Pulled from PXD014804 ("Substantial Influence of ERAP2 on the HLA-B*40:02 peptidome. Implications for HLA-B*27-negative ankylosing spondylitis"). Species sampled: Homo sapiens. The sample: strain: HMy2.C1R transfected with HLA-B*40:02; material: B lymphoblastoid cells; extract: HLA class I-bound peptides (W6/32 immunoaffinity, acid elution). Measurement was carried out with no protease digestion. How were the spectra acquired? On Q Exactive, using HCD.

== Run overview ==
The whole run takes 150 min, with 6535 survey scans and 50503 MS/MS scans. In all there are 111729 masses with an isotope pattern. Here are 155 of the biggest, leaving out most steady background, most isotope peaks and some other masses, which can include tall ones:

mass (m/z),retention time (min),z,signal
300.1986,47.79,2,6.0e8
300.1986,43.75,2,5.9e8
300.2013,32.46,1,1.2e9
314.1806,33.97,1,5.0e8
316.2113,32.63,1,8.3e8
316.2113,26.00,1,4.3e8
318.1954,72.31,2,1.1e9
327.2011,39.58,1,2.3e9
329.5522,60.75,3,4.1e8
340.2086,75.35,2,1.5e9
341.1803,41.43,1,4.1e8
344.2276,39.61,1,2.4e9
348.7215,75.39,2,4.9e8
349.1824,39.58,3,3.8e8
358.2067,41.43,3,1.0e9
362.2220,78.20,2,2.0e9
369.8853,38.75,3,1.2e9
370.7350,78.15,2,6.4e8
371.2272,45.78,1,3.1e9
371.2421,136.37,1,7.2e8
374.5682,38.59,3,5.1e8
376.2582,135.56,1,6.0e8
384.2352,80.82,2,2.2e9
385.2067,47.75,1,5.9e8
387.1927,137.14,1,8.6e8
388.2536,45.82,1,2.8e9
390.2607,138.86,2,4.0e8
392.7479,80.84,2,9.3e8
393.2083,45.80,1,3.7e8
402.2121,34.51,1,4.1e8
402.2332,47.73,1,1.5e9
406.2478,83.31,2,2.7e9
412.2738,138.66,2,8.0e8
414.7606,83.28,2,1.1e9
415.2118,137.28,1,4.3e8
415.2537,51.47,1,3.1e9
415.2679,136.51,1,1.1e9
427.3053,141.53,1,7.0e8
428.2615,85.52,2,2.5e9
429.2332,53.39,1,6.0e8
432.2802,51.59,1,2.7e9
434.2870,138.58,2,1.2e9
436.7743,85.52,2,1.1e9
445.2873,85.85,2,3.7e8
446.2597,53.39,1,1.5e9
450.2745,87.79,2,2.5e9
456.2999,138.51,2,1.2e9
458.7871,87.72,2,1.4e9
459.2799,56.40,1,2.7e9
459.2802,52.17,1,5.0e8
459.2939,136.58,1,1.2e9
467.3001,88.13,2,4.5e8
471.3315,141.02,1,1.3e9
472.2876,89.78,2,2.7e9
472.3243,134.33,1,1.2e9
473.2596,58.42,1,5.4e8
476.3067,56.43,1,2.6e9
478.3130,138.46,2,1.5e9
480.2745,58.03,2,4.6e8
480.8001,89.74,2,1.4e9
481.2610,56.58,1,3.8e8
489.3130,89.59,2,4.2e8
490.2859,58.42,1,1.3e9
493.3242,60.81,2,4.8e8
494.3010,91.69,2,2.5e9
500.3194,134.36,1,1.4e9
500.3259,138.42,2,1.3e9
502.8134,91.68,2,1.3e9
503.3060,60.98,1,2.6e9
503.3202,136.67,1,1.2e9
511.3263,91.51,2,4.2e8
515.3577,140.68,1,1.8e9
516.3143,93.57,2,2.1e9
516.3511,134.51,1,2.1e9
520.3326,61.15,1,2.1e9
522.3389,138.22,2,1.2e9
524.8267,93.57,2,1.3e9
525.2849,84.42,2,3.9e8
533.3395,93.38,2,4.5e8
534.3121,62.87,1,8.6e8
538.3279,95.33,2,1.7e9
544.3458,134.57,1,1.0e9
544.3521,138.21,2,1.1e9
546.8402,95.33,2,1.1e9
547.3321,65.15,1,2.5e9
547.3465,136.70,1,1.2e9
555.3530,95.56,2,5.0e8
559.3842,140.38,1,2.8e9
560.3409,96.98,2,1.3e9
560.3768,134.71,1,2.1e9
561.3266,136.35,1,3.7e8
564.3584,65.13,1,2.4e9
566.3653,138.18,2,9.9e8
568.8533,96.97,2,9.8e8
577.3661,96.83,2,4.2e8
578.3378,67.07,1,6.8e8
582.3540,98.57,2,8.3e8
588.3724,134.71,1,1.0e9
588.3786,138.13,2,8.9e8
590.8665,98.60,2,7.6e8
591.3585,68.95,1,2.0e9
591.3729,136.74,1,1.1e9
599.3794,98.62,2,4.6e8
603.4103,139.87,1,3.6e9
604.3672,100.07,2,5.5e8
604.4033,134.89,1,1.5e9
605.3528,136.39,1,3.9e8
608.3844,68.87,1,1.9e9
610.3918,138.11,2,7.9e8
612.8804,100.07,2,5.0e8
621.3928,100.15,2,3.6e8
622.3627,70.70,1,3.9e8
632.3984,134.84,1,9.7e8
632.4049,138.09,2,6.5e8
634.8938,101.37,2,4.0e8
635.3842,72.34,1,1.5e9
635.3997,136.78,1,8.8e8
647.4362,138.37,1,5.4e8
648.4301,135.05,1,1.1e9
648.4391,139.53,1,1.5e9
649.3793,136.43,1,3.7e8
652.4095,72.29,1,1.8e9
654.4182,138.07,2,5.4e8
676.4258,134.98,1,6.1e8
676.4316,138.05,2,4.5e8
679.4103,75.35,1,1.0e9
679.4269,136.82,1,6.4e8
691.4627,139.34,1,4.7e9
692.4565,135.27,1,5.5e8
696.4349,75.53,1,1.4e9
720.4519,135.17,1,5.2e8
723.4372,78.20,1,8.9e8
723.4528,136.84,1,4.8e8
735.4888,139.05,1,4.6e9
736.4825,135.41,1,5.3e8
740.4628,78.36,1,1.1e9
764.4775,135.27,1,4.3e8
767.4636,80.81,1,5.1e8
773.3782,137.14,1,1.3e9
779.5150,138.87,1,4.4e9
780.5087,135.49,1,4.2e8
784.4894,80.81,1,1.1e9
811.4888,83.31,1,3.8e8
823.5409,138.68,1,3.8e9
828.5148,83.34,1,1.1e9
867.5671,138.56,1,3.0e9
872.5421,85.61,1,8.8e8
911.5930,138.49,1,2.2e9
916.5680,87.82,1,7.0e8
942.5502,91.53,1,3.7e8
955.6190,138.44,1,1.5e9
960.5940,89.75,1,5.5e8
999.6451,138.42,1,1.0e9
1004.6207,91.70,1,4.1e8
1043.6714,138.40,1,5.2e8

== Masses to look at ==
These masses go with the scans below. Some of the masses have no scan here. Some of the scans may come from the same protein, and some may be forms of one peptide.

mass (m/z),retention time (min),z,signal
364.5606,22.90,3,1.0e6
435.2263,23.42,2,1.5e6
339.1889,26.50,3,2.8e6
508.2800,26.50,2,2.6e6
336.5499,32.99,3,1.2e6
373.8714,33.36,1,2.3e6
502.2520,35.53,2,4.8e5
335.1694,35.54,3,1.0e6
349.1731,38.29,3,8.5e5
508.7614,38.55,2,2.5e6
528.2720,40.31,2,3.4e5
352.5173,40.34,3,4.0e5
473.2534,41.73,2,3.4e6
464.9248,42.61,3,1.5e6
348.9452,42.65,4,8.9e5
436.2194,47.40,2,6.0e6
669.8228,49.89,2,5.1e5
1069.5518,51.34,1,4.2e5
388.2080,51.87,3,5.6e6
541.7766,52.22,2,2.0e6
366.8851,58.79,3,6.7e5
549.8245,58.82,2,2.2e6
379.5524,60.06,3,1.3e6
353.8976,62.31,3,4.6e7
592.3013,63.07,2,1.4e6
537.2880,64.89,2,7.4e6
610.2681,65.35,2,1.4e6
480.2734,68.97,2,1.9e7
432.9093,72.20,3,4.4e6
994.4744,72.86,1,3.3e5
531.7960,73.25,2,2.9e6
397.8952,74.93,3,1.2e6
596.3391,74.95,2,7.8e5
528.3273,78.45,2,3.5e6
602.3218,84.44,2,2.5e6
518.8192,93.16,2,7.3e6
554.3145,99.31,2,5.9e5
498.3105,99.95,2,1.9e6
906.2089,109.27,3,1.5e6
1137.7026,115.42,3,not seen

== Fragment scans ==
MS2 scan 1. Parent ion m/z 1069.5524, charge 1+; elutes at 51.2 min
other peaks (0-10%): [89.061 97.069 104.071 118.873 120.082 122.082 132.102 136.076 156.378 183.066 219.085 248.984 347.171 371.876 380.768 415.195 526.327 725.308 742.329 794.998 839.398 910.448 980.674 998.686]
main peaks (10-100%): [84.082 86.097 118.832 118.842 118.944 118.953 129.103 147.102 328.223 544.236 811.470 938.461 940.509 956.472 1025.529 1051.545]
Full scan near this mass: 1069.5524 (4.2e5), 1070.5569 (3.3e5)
Best hit: EEREPTPVL - very high
Source protein: Lamina-associated polypeptide 2, isoform alpha (TMPO, P42166)
Interpreted peaks:
- 132.102: y1
- 328.223: y3
- 526.327: y5
- 811.470: y7
- 940.509: y8
- 415.195: b3
- 544.236: b4
- 742.329: b6
- 839.398: b7
- 938.461: b8
- 725.308: b6-NH3
- 1051.545: parent-H2O
- 86.097: imm L/I

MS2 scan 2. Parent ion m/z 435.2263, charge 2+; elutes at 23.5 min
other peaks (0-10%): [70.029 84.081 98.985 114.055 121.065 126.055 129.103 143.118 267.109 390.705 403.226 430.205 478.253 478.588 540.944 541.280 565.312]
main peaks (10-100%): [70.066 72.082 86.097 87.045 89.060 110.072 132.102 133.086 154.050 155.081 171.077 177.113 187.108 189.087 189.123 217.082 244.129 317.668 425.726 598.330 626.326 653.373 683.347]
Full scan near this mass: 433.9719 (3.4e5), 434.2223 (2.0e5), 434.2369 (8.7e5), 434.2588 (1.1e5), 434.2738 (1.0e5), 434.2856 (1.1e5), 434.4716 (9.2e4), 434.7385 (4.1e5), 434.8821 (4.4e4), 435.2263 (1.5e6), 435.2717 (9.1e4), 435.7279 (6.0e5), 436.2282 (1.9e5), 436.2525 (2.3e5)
Best hit: SEGRPVGPA - very high
Source protein: Carbohydrate deacetylase (YDJC, A8MPS7)
Interpreted peaks:
- 187.108: y2
- 244.129: y3
- 653.373: y7
- 217.082: b2
- 430.205: b4
- 626.326: b6
- 683.347: b7
- 390.705: b8++
- 189.087: a2
- 598.330: a6
- 155.081: int. GP
- 70.066: imm P
- 72.082: imm V

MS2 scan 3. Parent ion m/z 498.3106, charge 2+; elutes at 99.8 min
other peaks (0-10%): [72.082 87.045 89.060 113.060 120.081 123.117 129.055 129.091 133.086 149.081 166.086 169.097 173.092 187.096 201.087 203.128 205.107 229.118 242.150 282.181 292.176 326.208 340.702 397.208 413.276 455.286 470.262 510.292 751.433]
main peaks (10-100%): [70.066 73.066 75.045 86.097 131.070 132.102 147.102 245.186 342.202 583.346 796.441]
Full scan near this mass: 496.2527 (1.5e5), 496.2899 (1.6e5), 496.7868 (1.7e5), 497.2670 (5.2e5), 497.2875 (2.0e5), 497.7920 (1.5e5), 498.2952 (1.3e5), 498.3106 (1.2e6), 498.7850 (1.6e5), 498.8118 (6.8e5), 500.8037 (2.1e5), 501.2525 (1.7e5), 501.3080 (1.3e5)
Best hit: IDILQPAII - very high
Source protein: Fanconi anemia group D2 protein (FANCD2, Q9BXW9)
Interpreted peaks:
- 132.102: y1
- 245.186: y2
- 413.276: y4
- 229.118: b2
- 342.202: b3
- 455.286: b4
- 583.346: b5
- 751.433: b7
- 169.097: int. PA
- 242.150: int. LQ
- 282.181: int. PAI
- 470.262: int. DILQ
- 70.066: imm P
- 86.097: imm L/I

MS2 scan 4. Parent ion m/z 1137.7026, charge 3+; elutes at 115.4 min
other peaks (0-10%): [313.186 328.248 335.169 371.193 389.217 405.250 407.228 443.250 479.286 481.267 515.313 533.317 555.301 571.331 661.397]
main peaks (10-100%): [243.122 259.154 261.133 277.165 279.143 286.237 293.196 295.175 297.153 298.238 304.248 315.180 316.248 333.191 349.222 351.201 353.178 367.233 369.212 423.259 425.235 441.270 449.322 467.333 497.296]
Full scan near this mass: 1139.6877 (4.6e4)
Best hit: not identified

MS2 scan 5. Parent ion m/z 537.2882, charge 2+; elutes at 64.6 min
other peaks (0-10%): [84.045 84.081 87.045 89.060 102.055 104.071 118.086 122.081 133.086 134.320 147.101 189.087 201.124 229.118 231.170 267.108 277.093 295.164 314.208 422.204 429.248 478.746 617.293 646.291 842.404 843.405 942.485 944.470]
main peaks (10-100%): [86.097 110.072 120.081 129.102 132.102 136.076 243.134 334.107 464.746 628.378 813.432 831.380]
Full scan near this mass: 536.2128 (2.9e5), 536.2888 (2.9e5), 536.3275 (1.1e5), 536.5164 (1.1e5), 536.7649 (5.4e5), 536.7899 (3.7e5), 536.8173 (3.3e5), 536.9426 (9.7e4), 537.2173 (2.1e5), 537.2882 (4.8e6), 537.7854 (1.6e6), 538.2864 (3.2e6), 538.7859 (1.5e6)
Best hit: SEHKVFDLV - high
Source protein: Fanconi anemia group D2 protein (FANCD2, Q9BXW9)
Interpreted peaks:
- 118.086: y1
- 231.170: y2
- 429.248: y7++
- 843.405: b7
- 422.204: b7++
- 478.746: b8++
- 189.087: a2
- 84.045: imm E-H2O
- 84.081: imm K-NH3
- 86.097: imm L/I
- 102.055: imm E
- 110.072: imm H
- 120.081: imm F

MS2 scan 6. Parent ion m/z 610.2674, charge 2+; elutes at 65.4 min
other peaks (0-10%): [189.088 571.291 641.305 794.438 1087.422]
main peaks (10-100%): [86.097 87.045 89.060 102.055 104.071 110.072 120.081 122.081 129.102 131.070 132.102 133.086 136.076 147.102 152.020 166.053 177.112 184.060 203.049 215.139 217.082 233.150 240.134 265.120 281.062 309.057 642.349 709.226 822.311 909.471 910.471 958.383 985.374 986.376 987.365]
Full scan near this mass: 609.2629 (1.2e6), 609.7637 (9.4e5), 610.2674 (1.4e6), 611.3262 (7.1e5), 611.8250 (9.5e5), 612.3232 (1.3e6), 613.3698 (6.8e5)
Best hit: SENKFDFSVM[Oxidation] - low
Source protein: Protein angel homolog 2 (ANGEL2, Q5VTE6), if the peptide is right
Interpreted peaks:
- 166.053: y1
- 265.120: y2
- 217.082: b2
- 189.088: a2
- 102.055: imm E
- 120.081: imm F

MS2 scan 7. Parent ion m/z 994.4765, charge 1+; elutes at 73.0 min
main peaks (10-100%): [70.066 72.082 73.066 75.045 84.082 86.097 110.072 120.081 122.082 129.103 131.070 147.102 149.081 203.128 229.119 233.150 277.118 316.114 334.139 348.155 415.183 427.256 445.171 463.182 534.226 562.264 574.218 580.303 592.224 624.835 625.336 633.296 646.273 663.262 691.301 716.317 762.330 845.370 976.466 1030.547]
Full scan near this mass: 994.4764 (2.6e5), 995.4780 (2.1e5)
Best hit: VEGEFEATL - very high
Source protein: Mediator of RNA polymerase II transcription subunit 14 (MED14, O60244)
Interpreted peaks:
- 233.150: y2
- 580.303: y5
- 229.119: b2
- 415.183: b4
- 691.301: b6
- 762.330: b7
- 845.370: b8-H2O
- 976.466: parent-H2O
- 316.114: int. EGE
- 334.139: int. GEF
- 348.155: int. FEA
- 463.182: int. EGEF
- 72.082: imm V
- 86.097: imm L/I
- 120.081: imm F

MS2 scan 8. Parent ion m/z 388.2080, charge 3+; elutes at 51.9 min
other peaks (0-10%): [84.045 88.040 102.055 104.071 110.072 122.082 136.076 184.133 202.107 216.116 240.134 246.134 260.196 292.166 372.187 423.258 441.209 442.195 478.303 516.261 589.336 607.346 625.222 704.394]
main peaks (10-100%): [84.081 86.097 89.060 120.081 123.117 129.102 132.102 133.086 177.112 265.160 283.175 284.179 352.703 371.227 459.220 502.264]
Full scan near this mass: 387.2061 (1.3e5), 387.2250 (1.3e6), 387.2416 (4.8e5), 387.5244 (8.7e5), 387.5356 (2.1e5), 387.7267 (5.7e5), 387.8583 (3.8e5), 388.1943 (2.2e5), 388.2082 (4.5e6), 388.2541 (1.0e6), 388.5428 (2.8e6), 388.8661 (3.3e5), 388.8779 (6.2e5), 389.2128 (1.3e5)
Best hit: KENSPEKFAL - very high
Source protein: SWI/SNF-related matrix-associated actin-dependent regulator of chromatin subfamily B member 1 (SMARCB1, Q12824)
Interpreted peaks:
- 132.102: y1
- 478.303: y4
- 607.346: y5
- 704.394: y6
- 352.703: y6++
- 372.187: b3
- 459.220: b4
- 516.261: b9++
- 589.336: y5-H2O
- 240.134: b2-H2O
- 441.209: b4-H2O
- 442.195: b4-NH3
- 502.264: int. PEKF
- 84.045: imm E-H2O
- 84.081: imm K-NH3
- 86.097: imm L/I
- 102.055: imm E
- 120.081: imm F

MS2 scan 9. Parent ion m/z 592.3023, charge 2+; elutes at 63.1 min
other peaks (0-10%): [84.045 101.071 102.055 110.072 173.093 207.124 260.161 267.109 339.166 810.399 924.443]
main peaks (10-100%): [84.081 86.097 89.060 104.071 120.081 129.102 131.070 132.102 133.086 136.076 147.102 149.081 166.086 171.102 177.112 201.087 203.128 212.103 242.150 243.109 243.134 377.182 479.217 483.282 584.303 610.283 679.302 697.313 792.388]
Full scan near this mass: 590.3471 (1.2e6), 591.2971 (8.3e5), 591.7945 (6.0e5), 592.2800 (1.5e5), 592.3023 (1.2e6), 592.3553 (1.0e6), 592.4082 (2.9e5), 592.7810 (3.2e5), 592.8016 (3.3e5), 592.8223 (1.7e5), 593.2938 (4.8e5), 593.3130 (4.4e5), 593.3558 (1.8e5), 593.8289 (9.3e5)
Best hit: HETIESINQL - very high
Source protein: SWI/SNF-related matrix-associated actin-dependent regulator of chromatin subfamily D member 2 (SMARCD2, Q92925) (or a close relative)
Interpreted peaks:
- 132.102: y1
- 260.161: y2
- 267.109: b2
- 610.283: b5
- 697.313: b6
- 810.399: b7
- 924.443: b8
- 242.150: y2-H2O
- 243.134: y2-NH3
- 679.302: b6-H2O
- 792.388: b7-H2O
- 84.045: imm E-H2O
- 86.097: imm L/I
- 101.071: imm Q
- 102.055: imm E
- 110.072: imm H

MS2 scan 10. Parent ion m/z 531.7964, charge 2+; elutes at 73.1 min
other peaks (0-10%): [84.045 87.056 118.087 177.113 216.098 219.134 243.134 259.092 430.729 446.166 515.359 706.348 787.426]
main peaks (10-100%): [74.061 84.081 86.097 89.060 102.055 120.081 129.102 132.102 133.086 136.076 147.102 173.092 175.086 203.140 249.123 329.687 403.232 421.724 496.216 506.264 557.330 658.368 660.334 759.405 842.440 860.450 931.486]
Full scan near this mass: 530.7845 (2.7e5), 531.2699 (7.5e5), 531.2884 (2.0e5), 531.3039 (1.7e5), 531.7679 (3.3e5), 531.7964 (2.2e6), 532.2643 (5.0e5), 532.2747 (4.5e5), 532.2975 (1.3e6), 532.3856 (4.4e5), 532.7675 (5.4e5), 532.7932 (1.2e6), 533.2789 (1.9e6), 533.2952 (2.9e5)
Best hit: KETFPGVTAL - very high
Source protein: Major histocompatibility complex class I-related protein 1 (MR1, Q95460)
Interpreted peaks:
- 132.102: y1
- 203.140: y2
- 557.330: y6
- 506.264: b4
- 660.334: b6
- 759.405: b7
- 860.450: b8
- 430.729: b8++
- 931.486: b9
- 787.426: y8-H2O
- 842.440: b8-H2O
- 421.724: b8-H2O++
- 173.092: int. TA
- 249.123: int. TF
- 74.061: imm T
- 84.045: imm E-H2O
- 84.081: imm K-NH3
- 86.097: imm L/I
- 102.055: imm E
- 120.081: imm F

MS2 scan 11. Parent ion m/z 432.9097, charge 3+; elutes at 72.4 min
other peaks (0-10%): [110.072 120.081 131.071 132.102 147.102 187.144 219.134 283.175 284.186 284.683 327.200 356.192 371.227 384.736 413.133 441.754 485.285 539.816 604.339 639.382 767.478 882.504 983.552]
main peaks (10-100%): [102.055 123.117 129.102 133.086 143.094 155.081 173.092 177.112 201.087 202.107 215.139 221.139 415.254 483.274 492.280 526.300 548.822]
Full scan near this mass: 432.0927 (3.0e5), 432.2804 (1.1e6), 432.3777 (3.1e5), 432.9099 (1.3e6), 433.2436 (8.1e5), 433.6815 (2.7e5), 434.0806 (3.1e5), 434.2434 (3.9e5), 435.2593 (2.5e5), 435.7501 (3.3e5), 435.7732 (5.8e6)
Best hit: AEITDKLGLHSL - very high
Source protein: ADP-ribosylation factor 1 (ARF1, P84077) (or a close relative)
Interpreted peaks:
- 132.102: y1
- 219.134: y2
- 356.192: y3
- 526.300: y5
- 639.382: y6
- 767.478: y7
- 882.504: y8
- 441.754: y8++
- 983.552: y9
- 492.280: y9++
- 548.822: y10++
- 201.087: b2
- 483.274: y9-H2O++
- 539.816: y10-H2O++
- 604.339: y11-H2O++
- 173.092: a2
- 102.055: imm E
- 110.072: imm H

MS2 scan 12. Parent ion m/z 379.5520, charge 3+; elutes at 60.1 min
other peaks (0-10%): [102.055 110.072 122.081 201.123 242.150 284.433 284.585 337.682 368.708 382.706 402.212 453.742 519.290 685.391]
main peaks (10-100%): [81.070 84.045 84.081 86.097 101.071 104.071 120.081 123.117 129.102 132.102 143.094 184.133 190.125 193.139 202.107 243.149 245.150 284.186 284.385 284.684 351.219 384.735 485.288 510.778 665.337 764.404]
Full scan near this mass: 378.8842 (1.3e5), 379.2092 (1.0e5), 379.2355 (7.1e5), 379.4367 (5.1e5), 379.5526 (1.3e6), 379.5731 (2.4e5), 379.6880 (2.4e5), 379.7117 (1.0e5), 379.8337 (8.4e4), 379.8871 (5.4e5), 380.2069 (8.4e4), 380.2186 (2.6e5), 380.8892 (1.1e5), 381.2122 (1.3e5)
Best hit: VEIREHIQL - moderate
Source protein: Glycogen debranching enzyme (AGL, P35573), if the peptide is right
Interpreted peaks:
- 132.102: y1
- 519.290: y8++
- 764.404: b6
- 382.706: b6++
- 242.150: y2-H2O
- 510.778: y8-NH3++
- 201.123: a2
- 84.045: imm E-H2O
- 86.097: imm L/I
- 101.071: imm Q
- 102.055: imm E
- 110.072: imm H

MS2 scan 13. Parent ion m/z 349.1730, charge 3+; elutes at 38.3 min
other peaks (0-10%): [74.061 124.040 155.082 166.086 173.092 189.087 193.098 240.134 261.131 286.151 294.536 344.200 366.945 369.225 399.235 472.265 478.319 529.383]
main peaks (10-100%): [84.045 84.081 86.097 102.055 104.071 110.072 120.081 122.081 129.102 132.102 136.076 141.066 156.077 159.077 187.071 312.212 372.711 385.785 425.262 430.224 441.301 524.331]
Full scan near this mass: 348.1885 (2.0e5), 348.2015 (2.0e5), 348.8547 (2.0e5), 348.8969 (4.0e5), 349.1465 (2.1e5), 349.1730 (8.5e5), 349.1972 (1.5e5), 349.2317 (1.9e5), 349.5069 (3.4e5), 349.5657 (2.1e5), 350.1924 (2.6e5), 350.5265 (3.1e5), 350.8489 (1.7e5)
Best hit: GEDGYVRIH - very high
Source protein: Eukaryotic translation initiation factor 3 subunit I (EIF3I, Q13347)
Interpreted peaks:
- 156.077: y1
- 425.262: y3
- 524.331: y4
- 344.200: y5++
- 372.711: y6++
- 430.224: y7++
- 187.071: b2
- 159.077: a2
- 84.045: imm E-H2O
- 86.097: imm L/I
- 102.055: imm E
- 110.072: imm H
- 136.076: imm Y

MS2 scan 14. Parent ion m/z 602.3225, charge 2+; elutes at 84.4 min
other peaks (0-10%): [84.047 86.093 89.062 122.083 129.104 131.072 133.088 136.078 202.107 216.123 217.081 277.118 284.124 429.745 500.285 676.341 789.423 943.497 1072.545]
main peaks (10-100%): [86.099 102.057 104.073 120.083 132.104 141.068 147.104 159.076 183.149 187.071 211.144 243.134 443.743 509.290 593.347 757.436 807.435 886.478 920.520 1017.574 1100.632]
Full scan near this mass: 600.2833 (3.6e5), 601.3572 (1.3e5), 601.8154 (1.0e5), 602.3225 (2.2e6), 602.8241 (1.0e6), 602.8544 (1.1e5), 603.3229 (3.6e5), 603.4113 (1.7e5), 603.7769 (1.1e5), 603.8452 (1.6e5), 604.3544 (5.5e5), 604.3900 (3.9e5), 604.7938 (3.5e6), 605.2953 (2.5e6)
Best hit: GEPLGRVSFEL - very high
Source protein: Peptidyl-prolyl cis-trans isomerase A (PPIA, P62937)
Interpreted peaks:
- 132.104: y1
- 807.435: y7
- 920.520: y8
- 1017.574: y9
- 509.290: y9++
- 187.071: b2
- 284.124: b3
- 943.497: b9
- 1072.545: b10
- 243.134: y2-H2O
- 789.423: y7-H2O
- 500.285: y9-H2O++
- 159.076: a2
- 183.149: int. PL-CO
- 211.144: int. PL
- 277.118: int. FE
- 120.083: imm F

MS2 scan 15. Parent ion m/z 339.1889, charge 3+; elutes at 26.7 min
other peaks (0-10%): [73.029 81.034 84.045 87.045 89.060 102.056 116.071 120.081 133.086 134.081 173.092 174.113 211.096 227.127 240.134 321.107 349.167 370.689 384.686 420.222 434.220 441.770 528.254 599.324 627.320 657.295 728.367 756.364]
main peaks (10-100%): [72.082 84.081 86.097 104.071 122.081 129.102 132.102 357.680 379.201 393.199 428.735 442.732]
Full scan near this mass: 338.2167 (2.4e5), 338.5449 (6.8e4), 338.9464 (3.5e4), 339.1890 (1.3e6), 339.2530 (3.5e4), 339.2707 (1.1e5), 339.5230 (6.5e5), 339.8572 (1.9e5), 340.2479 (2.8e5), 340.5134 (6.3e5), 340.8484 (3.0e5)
Best hit: KEGENRAVI - high
Source protein: Actin-related protein 2/3 complex subunit 2 (ARPC2, O15144)
Interpreted peaks:
- 132.102: y1
- 357.680: b6++
- 393.199: b7++
- 442.732: b8++
- 240.134: b2-H2O
- 349.167: b6-NH3++
- 384.686: b7-NH3++
- 434.220: b8-NH3++
- 72.082: imm V
- 84.045: imm E-H2O
- 84.081: imm K-NH3
- 86.097: imm L/I
- 102.056: imm E

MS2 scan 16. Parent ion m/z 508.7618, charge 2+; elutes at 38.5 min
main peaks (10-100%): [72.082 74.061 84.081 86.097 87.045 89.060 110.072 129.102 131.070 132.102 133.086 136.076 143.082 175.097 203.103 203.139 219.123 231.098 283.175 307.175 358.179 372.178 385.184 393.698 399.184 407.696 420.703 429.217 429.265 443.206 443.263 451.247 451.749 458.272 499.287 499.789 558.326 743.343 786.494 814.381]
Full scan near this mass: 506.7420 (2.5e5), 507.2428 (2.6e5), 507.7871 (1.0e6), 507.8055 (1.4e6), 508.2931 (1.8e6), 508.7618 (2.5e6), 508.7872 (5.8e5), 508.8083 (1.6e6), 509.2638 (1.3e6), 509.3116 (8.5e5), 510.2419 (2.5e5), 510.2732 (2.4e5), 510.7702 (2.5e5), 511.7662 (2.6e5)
Best hit: HEKNYAAAL - high
Source protein: Protein SGT1 homolog (SUGT1, Q9Y2Z0)
Interpreted peaks:
- 132.102: y1
- 203.139: y2
- 743.343: b6
- 372.178: b6++
- 814.381: b7
- 407.696: b7++
- 399.184: b7-NH3++
- 84.081: imm K-NH3
- 86.097: imm L/I
- 110.072: imm H
- 136.076: imm Y

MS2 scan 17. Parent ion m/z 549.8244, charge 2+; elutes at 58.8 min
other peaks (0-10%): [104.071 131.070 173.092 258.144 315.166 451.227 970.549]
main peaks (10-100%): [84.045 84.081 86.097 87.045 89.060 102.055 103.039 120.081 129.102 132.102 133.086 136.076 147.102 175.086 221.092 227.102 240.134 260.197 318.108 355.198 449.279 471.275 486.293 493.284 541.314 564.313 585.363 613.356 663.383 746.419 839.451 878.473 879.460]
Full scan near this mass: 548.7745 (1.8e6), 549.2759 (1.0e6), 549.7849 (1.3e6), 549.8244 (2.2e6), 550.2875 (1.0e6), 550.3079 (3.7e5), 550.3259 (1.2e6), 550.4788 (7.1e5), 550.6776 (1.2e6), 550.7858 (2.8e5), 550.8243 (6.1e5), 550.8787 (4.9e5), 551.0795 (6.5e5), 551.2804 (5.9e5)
Best hit: KEELIPEKL - very high
Source protein: N-alpha-acetyltransferase 15, NatA auxiliary subunit (NAA15, Q9BXJ9) (or a close relative)
Interpreted peaks:
- 132.102: y1
- 260.197: y2
- 486.293: y4
- 970.549: y8
- 258.144: b2
- 613.356: b5
- 839.451: b7
- 240.134: b2-H2O
- 585.363: a5
- 541.314: parent-NH3++
- 355.198: int. PEK
- 84.045: imm E-H2O
- 84.081: imm K-NH3
- 86.097: imm L/I
- 102.055: imm E

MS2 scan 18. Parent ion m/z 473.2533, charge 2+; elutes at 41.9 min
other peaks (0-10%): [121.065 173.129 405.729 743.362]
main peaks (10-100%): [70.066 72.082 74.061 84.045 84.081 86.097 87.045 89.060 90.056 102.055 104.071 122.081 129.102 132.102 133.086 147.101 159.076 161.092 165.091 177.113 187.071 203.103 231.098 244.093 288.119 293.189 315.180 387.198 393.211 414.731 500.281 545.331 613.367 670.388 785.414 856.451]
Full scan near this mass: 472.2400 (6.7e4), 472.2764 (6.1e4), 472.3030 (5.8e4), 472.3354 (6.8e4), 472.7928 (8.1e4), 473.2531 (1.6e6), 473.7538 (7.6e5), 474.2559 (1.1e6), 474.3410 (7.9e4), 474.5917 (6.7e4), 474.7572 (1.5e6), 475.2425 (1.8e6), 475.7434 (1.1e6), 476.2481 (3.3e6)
Best hit: TERLIGDAA - very high
Source protein: Heat shock cognate 71 kDa protein (HSPA8, P11142) (or a close relative)
Interpreted peaks:
- 90.056: y1
- 161.092: y2
- 231.098: b2
- 387.198: b3
- 500.281: b4
- 613.367: b5
- 670.388: b6
- 785.414: b7
- 393.211: b7++
- 856.451: b8
- 74.061: a1
- 203.103: a2
- 159.076: int. DA-CO
- 187.071: int. DA
- 244.093: int. GDA
- 84.045: imm E-H2O
- 86.097: imm L/I
- 102.055: imm E

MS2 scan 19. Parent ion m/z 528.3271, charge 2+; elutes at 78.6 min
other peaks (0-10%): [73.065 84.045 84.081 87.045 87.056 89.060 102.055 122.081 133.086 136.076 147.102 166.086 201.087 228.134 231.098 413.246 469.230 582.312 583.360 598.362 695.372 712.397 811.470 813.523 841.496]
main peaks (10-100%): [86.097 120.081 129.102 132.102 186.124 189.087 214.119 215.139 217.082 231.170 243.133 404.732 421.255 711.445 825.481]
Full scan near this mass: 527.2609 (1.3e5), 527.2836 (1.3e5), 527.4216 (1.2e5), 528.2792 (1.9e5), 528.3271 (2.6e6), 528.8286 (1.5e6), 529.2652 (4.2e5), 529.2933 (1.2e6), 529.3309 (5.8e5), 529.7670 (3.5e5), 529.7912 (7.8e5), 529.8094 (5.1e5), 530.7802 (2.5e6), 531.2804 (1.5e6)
Best hit: LELARELVL - low; else IEKNLINVL - very low
Interpreted peaks under the best match:
- 132.102: y1
- 231.170: y2
- 813.523: y7
- 243.133: b2
- 583.360: b5
- 712.397: b6
- 825.481: b7
- 413.246: b7++
- 695.372: b6-NH3
- 404.732: b7-NH3++
- 215.139: a2
- 84.045: imm E-H2O
- 86.097: imm L/I
- 102.055: imm E

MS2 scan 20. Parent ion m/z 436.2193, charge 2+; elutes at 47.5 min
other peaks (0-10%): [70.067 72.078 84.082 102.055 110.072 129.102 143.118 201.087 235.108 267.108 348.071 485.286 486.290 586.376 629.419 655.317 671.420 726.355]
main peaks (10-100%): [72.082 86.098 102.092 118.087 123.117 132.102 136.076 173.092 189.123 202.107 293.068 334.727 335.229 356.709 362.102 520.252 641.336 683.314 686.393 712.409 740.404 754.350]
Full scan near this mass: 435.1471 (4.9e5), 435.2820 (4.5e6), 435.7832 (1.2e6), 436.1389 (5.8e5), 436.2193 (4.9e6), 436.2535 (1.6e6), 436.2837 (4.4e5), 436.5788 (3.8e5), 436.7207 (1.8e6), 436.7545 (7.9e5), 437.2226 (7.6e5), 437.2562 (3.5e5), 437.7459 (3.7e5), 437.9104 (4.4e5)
Best hit: HEGPVYAV - very high
Source protein: Elongator complex protein 2 (ELP2, Q6IA86)
Interpreted peaks:
- 118.087: y1
- 189.123: y2
- 267.108: b2
- 520.252: b5
- 683.314: b6
- 754.350: b7
- 655.317: a6
- 726.355: a7
- 70.067: imm P
- 72.082: imm V
- 102.055: imm E
- 110.072: imm H
- 136.076: imm Y

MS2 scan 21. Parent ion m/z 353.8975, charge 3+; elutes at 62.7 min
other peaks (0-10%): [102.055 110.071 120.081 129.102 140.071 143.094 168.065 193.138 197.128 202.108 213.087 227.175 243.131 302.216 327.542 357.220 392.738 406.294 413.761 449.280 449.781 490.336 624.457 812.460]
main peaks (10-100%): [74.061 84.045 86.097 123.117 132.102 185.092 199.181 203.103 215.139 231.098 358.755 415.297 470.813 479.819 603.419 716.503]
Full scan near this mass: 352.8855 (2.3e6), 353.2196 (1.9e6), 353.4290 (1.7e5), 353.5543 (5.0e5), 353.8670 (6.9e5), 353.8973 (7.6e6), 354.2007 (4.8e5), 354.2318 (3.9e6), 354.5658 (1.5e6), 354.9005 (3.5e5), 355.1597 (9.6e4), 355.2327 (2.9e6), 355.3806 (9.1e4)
Best hit: TEILIFIIV-[Amidated] - low; else TLEKKVIKT - very low; else LLLLFTGVAI - very low; else ILLLFASVAL - very low
Source protein: Olfactory receptor 8H2 (OR8H2, Q8N162), if the peptide is right
Interpreted peaks under the best match:
- 490.336: y4
- 603.419: y5
- 716.503: y6
- 231.098: b2
- 213.087: b2-H2O
- 74.061: a1
- 203.103: a2
- 199.181: int. IL-CO
- 227.175: int. IL
- 84.045: imm E-H2O
- 86.097: imm L/I
- 102.055: imm E
- 120.081: imm F

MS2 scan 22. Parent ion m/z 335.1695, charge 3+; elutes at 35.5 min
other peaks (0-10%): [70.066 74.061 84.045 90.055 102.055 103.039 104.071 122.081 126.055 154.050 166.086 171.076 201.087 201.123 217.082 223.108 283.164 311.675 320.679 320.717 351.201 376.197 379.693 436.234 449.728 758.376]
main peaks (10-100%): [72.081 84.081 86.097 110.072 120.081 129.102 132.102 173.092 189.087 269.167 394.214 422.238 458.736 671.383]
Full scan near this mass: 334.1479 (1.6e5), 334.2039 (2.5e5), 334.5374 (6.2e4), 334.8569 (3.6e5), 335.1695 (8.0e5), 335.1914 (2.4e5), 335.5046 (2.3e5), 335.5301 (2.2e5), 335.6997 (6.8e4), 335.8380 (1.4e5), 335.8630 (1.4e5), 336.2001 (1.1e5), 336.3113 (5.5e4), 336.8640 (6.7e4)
Best hit: SEGRITHGF - very high
Source protein: CCR4-NOT transcription complex subunit 6-like (CNOT6L, Q96LI5)
Interpreted peaks:
- 166.086: y1
- 223.108: y2
- 394.214: y7++
- 458.736: y8++
- 217.082: b2
- 449.728: y8-H2O++
- 189.087: a2
- 74.061: imm T
- 84.045: imm E-H2O
- 86.097: imm L/I
- 102.055: imm E
- 110.072: imm H
- 120.081: imm F

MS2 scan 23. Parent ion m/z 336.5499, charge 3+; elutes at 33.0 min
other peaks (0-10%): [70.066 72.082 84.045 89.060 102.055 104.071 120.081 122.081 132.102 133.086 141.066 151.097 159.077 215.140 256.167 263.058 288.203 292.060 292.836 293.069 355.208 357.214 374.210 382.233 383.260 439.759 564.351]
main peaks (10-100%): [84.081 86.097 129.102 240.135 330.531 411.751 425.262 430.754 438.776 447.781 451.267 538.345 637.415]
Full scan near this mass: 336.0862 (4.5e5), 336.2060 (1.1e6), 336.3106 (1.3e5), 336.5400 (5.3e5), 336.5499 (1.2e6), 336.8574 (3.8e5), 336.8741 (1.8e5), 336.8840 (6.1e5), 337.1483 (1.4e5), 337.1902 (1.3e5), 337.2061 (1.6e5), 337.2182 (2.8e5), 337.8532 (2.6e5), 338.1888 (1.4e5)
Best hit: IEKVIHRL - very high
Source protein: DNA replication licensing factor MCM6 (MCM6, Q14566)
Interpreted peaks:
- 132.102: y1
- 288.203: y2
- 425.262: y3
- 538.345: y4
- 637.415: y5
- 383.260: y6++
- 447.781: y7++
- 438.776: b7++
- 215.140: a2
- 357.214: int. EKV
- 72.082: imm V
- 84.045: imm E-H2O
- 84.081: imm K-NH3
- 86.097: imm L/I
- 102.055: imm E

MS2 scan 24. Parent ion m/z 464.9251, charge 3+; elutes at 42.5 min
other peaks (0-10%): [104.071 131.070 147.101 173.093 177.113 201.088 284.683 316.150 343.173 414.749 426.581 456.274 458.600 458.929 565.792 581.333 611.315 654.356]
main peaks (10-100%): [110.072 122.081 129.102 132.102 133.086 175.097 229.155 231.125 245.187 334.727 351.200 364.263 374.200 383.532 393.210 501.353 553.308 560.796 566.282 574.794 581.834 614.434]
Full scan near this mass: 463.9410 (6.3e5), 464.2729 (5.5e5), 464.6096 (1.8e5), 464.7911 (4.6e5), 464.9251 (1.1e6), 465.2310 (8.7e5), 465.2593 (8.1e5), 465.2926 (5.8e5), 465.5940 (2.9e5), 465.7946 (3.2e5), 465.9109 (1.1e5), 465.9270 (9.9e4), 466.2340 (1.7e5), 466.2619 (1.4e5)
Best hit: GERPLTKDNHLL - very high
Source protein: Endoplasmic reticulum chaperone BiP (HSPA5, P11021)
Interpreted peaks:
- 132.102: y1
- 245.187: y2
- 611.315: y5
- 343.173: b3
- 553.308: b5
- 654.356: b6
- 574.794: b10++
- 565.792: b10-H2O++
- 566.282: b10-NH3++
- 110.072: imm H

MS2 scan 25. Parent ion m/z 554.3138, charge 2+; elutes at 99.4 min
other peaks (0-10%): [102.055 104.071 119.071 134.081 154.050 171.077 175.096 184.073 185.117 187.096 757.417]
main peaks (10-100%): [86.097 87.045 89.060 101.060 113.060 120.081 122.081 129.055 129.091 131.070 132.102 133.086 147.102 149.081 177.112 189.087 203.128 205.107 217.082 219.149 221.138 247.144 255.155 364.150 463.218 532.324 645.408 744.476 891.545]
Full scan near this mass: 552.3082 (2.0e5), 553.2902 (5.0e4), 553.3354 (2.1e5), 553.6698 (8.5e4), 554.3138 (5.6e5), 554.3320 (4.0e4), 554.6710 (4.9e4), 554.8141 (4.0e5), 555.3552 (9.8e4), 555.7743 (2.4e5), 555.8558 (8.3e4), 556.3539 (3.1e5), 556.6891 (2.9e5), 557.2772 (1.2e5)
Best hit: SEFVLPRFI - very high
Source protein: E3 ubiquitin-protein ligase UBR3 (UBR3, Q6ZT12)
Interpreted peaks:
- 132.102: y1
- 532.324: y4
- 645.408: y5
- 744.476: y6
- 891.545: y7
- 217.082: b2
- 364.150: b3
- 463.218: b4
- 189.087: a2
- 219.149: int. FV-CO
- 247.144: int. FV
- 86.097: imm L/I
- 102.055: imm E
- 120.081: imm F

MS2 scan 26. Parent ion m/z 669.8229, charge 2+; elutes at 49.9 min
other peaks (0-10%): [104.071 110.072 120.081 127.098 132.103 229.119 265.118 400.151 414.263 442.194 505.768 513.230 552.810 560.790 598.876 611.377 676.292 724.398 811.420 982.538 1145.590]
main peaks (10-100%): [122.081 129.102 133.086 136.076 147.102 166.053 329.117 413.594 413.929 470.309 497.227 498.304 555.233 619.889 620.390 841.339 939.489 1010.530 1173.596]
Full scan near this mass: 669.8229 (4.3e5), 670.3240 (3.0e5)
Best hit: RELVPESQAYM[Oxidation] - very high
Source protein: SWI/SNF-related matrix-associated actin-dependent regulator of chromatin subfamily D member 2 (SMARCD2, Q92925) (or a close relative)
Interpreted peaks:
- 166.053: y1
- 329.117: y2
- 400.151: y3
- 841.339: y7
- 498.304: b4
- 724.398: b6
- 939.489: b8
- 1010.530: b9
- 505.768: b9++
- 1173.596: b10
- 265.118: y2-CH4SO
- 470.309: a4
- 982.538: a9
- 1145.590: a10
- 442.194: int. PESQ
- 513.230: int. PESQA
- 676.292: int. PESQAY
- 136.076: imm Y

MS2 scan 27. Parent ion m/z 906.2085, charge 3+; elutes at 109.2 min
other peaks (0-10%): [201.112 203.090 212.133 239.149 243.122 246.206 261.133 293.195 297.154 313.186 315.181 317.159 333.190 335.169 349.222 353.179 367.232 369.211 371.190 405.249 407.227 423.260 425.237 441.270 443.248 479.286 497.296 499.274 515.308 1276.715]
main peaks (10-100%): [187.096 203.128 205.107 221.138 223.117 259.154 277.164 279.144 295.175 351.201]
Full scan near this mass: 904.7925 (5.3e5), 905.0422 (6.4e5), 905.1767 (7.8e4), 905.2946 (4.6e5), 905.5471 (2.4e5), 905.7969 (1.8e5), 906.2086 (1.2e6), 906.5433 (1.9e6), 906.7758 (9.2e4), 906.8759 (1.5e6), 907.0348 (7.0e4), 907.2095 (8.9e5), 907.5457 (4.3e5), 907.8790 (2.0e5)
Best hit: unidentified

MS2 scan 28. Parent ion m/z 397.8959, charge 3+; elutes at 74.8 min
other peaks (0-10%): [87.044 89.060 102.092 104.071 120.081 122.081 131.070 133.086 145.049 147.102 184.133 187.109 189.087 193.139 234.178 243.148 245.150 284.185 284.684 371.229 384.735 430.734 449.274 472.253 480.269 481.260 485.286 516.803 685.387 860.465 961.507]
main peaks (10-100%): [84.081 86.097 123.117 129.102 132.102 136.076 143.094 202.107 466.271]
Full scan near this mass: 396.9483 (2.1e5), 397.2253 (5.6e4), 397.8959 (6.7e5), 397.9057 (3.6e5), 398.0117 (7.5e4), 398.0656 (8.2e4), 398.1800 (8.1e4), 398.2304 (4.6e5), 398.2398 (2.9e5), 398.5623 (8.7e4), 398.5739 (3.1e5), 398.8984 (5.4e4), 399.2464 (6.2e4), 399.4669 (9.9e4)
Best hit: AERKFLDVTL - high
Source protein: Kelch-like protein 21 (KLHL21, Q9UJP4)
Interpreted peaks:
- 132.102: y1
- 485.286: b4
- 243.148: b4++
- 860.465: b7
- 430.734: b7++
- 480.269: b8++
- 84.081: imm K-NH3
- 86.097: imm L/I
- 120.081: imm F

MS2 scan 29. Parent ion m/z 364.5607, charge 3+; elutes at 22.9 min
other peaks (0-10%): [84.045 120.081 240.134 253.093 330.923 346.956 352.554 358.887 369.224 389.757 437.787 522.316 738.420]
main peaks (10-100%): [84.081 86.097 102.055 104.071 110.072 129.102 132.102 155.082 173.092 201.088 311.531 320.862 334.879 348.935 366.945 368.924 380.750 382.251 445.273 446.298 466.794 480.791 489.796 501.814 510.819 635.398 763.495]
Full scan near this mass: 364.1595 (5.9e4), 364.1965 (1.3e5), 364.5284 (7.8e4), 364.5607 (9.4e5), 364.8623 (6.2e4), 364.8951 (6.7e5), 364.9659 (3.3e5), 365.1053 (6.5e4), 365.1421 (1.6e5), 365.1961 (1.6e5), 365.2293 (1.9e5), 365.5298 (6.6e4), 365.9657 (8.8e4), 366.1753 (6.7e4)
Best hit: AEKKLRPHL - very high
Source protein: 28S rRNA (cytosine-C(5))-methyltransferase (NSUN5, Q96P11)
Interpreted peaks:
- 132.102: y1
- 522.316: y4
- 635.398: y5
- 763.495: y6
- 382.251: y6++
- 446.298: y7++
- 510.819: y8++
- 201.088: b2
- 480.791: b8++
- 437.787: y7-NH3++
- 501.814: y8-H2O++
- 173.092: a2
- 358.887: parent-NH3+++
- 84.045: imm E-H2O
- 84.081: imm K-NH3
- 86.097: imm L/I
- 102.055: imm E
- 110.072: imm H

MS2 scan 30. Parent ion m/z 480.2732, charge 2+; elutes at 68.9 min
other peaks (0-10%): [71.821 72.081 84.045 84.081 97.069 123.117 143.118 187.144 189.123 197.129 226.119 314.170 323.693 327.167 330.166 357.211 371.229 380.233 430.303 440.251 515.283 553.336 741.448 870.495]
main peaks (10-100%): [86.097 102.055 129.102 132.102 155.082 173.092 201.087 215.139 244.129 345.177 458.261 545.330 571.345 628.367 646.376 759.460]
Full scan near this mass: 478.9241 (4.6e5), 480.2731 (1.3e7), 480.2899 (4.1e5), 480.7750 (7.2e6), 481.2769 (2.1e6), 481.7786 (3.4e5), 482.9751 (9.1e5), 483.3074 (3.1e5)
Compared with scan 11, this peptide measures about 337.18 Da lighter. The peaks in common include that scan's b2 and y1. Shifted by that mass, divided by the ion's charge: scan 11's y5 to 189.123 (y2 here), y7 to 430.303 (y4 here), y8 to 545.330 (y5 here), y9 to 646.376 (y6 here), y9++ to 323.693 (y6++ here).
Best hit: AEITDKLGL - very high
Source protein: ADP-ribosylation factor 1 (ARF1, P84077) (or a close relative)
Interpreted peaks:
- 132.102: y1
- 189.123: y2
- 430.303: y4
- 545.330: y5
- 646.376: y6
- 323.693: y6++
- 759.460: y7
- 380.233: y7++
- 201.087: b2
- 314.170: b3
- 628.367: y6-H2O
- 741.448: y7-H2O
- 371.229: y7-H2O++
- 870.495: y8-H2O
- 173.092: a2
- 187.144: int. IT-CO
- 197.129: int. IT-H2O
- 215.139: int. IT
- 244.129: int. DK
- 327.167: int. TDK-H2O
- 330.166: int. ITD
- 345.177: int. TDK
- 357.211: int. DKL
- 458.261: int. ITDK
- 84.045: imm E-H2O
- 84.081: imm K-NH3
- 86.097: imm L/I
- 102.055: imm E

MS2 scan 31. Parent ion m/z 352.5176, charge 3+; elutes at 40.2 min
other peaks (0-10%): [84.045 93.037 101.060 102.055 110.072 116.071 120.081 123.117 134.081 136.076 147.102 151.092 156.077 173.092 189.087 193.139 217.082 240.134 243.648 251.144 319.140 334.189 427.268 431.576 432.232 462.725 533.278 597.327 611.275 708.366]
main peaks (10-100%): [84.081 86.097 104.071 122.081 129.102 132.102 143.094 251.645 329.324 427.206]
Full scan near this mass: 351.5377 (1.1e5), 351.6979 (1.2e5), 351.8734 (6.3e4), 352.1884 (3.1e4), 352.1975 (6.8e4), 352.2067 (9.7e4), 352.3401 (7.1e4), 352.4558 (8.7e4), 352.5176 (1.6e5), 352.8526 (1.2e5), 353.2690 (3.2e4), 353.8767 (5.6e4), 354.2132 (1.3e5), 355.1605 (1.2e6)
Best hit: SEKEHLEAL - very high
Source protein: Conserved oligomeric Golgi complex subunit 6 (COG6, Q9Y2V7)
Interpreted peaks:
- 132.102: y1
- 217.082: b2
- 173.092: b3++
- 611.275: b5
- 427.206: b7++
- 462.725: b8++
- 189.087: a2
- 84.045: imm E-H2O
- 84.081: imm K-NH3
- 86.097: imm L/I
- 102.055: imm E
- 110.072: imm H

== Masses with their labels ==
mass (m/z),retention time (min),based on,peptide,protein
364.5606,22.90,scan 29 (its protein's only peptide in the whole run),AEKKLRPHL,NSUN5 (rests on one peptide)
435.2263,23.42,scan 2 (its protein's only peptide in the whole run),SEGRPVGPA,YDJC (rests on one peptide)
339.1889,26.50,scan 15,KEGENRAVI,ARPC2
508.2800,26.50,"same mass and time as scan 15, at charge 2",KEGENRAVI,ARPC2
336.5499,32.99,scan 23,IEKVIHRL,MCM6
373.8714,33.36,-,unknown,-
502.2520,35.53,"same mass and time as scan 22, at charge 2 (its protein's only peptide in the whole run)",SEGRITHGF,CNOT6L (rests on one peptide)
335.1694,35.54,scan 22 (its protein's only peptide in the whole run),SEGRITHGF,CNOT6L (rests on one peptide)
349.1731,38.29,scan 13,GEDGYVRIH,EIF3I
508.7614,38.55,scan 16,HEKNYAAAL,SUGT1
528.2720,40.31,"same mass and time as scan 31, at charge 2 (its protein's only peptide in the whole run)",SEKEHLEAL,COG6 (rests on one peptide)
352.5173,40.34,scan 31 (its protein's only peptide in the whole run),SEKEHLEAL,COG6 (rests on one peptide)
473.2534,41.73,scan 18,TERLIGDAA,HSPA8 (or a close relative)
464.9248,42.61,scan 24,GERPLTKDNHLL,HSPA5
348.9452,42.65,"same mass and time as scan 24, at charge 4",GERPLTKDNHLL,HSPA5
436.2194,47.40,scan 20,HEGPVYAV,ELP2
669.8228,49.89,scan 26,RELVPESQAYM[Oxidation],SMARCD2 (or a close relative)
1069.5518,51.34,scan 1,EEREPTPVL,TMPO
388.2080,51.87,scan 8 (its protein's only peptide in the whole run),KENSPEKFAL,SMARCB1 (rests on one peptide)
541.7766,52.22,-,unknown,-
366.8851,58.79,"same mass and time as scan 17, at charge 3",KEELIPEKL,NAA15 (or a close relative)
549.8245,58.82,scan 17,KEELIPEKL,NAA15 (or a close relative)
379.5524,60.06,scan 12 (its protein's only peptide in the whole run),VEIREHIQL (uncertain),"AGL, if the peptide is right (rests on one peptide)"
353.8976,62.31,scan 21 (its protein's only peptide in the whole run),TEILIFIIV-[Amidated] (uncertain),"OR8H2, if the peptide is right (rests on one peptide)"
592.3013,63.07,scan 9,HETIESINQL,SMARCD2 (or a close relative)
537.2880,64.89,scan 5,SEHKVFDLV,FANCD2
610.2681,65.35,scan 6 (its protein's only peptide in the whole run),SENKFDFSVM[Oxidation] (uncertain),"ANGEL2, if the peptide is right (rests on one peptide)"
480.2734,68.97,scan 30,AEITDKLGL,ARF1 (or a close relative)
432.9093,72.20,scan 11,AEITDKLGLHSL,ARF1 (or a close relative)
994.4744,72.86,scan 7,VEGEFEATL,MED14
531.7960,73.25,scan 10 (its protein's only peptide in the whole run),KETFPGVTAL,MR1 (rests on one peptide)
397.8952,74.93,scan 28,AERKFLDVTL,KLHL21
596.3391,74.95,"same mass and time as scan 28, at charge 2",AERKFLDVTL,KLHL21
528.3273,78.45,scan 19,LELARELVL (uncertain),-
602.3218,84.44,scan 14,GEPLGRVSFEL,PPIA
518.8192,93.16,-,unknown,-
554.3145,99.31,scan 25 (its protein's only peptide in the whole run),SEFVLPRFI,UBR3 (rests on one peptide)
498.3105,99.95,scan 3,IDILQPAII,FANCD2
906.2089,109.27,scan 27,unknown,-
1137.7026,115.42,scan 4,unknown,-

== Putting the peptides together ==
- Scans 3 and 5: 2 peptides of Fanconi anemia group D2 protein (FANCD2, Q9BXW9). These scans cover residues 142-150 and 375-383 of its 1451 residues.
- Scans 9 and 26: 2 peptides of SWI/SNF-related matrix-associated actin-dependent regulator of chromatin subfamily D member 2 (SMARCD2, Q92925). These scans cover residues 150-160 and 441-450 of its 531 residues. Each could also come from a close relative.
- Scans 11 and 30: 2 peptides of ADP-ribosylation factor 1 (ARF1, P84077). These scans cover residues 137-148 of its 181 residues. Each could also come from a close relative.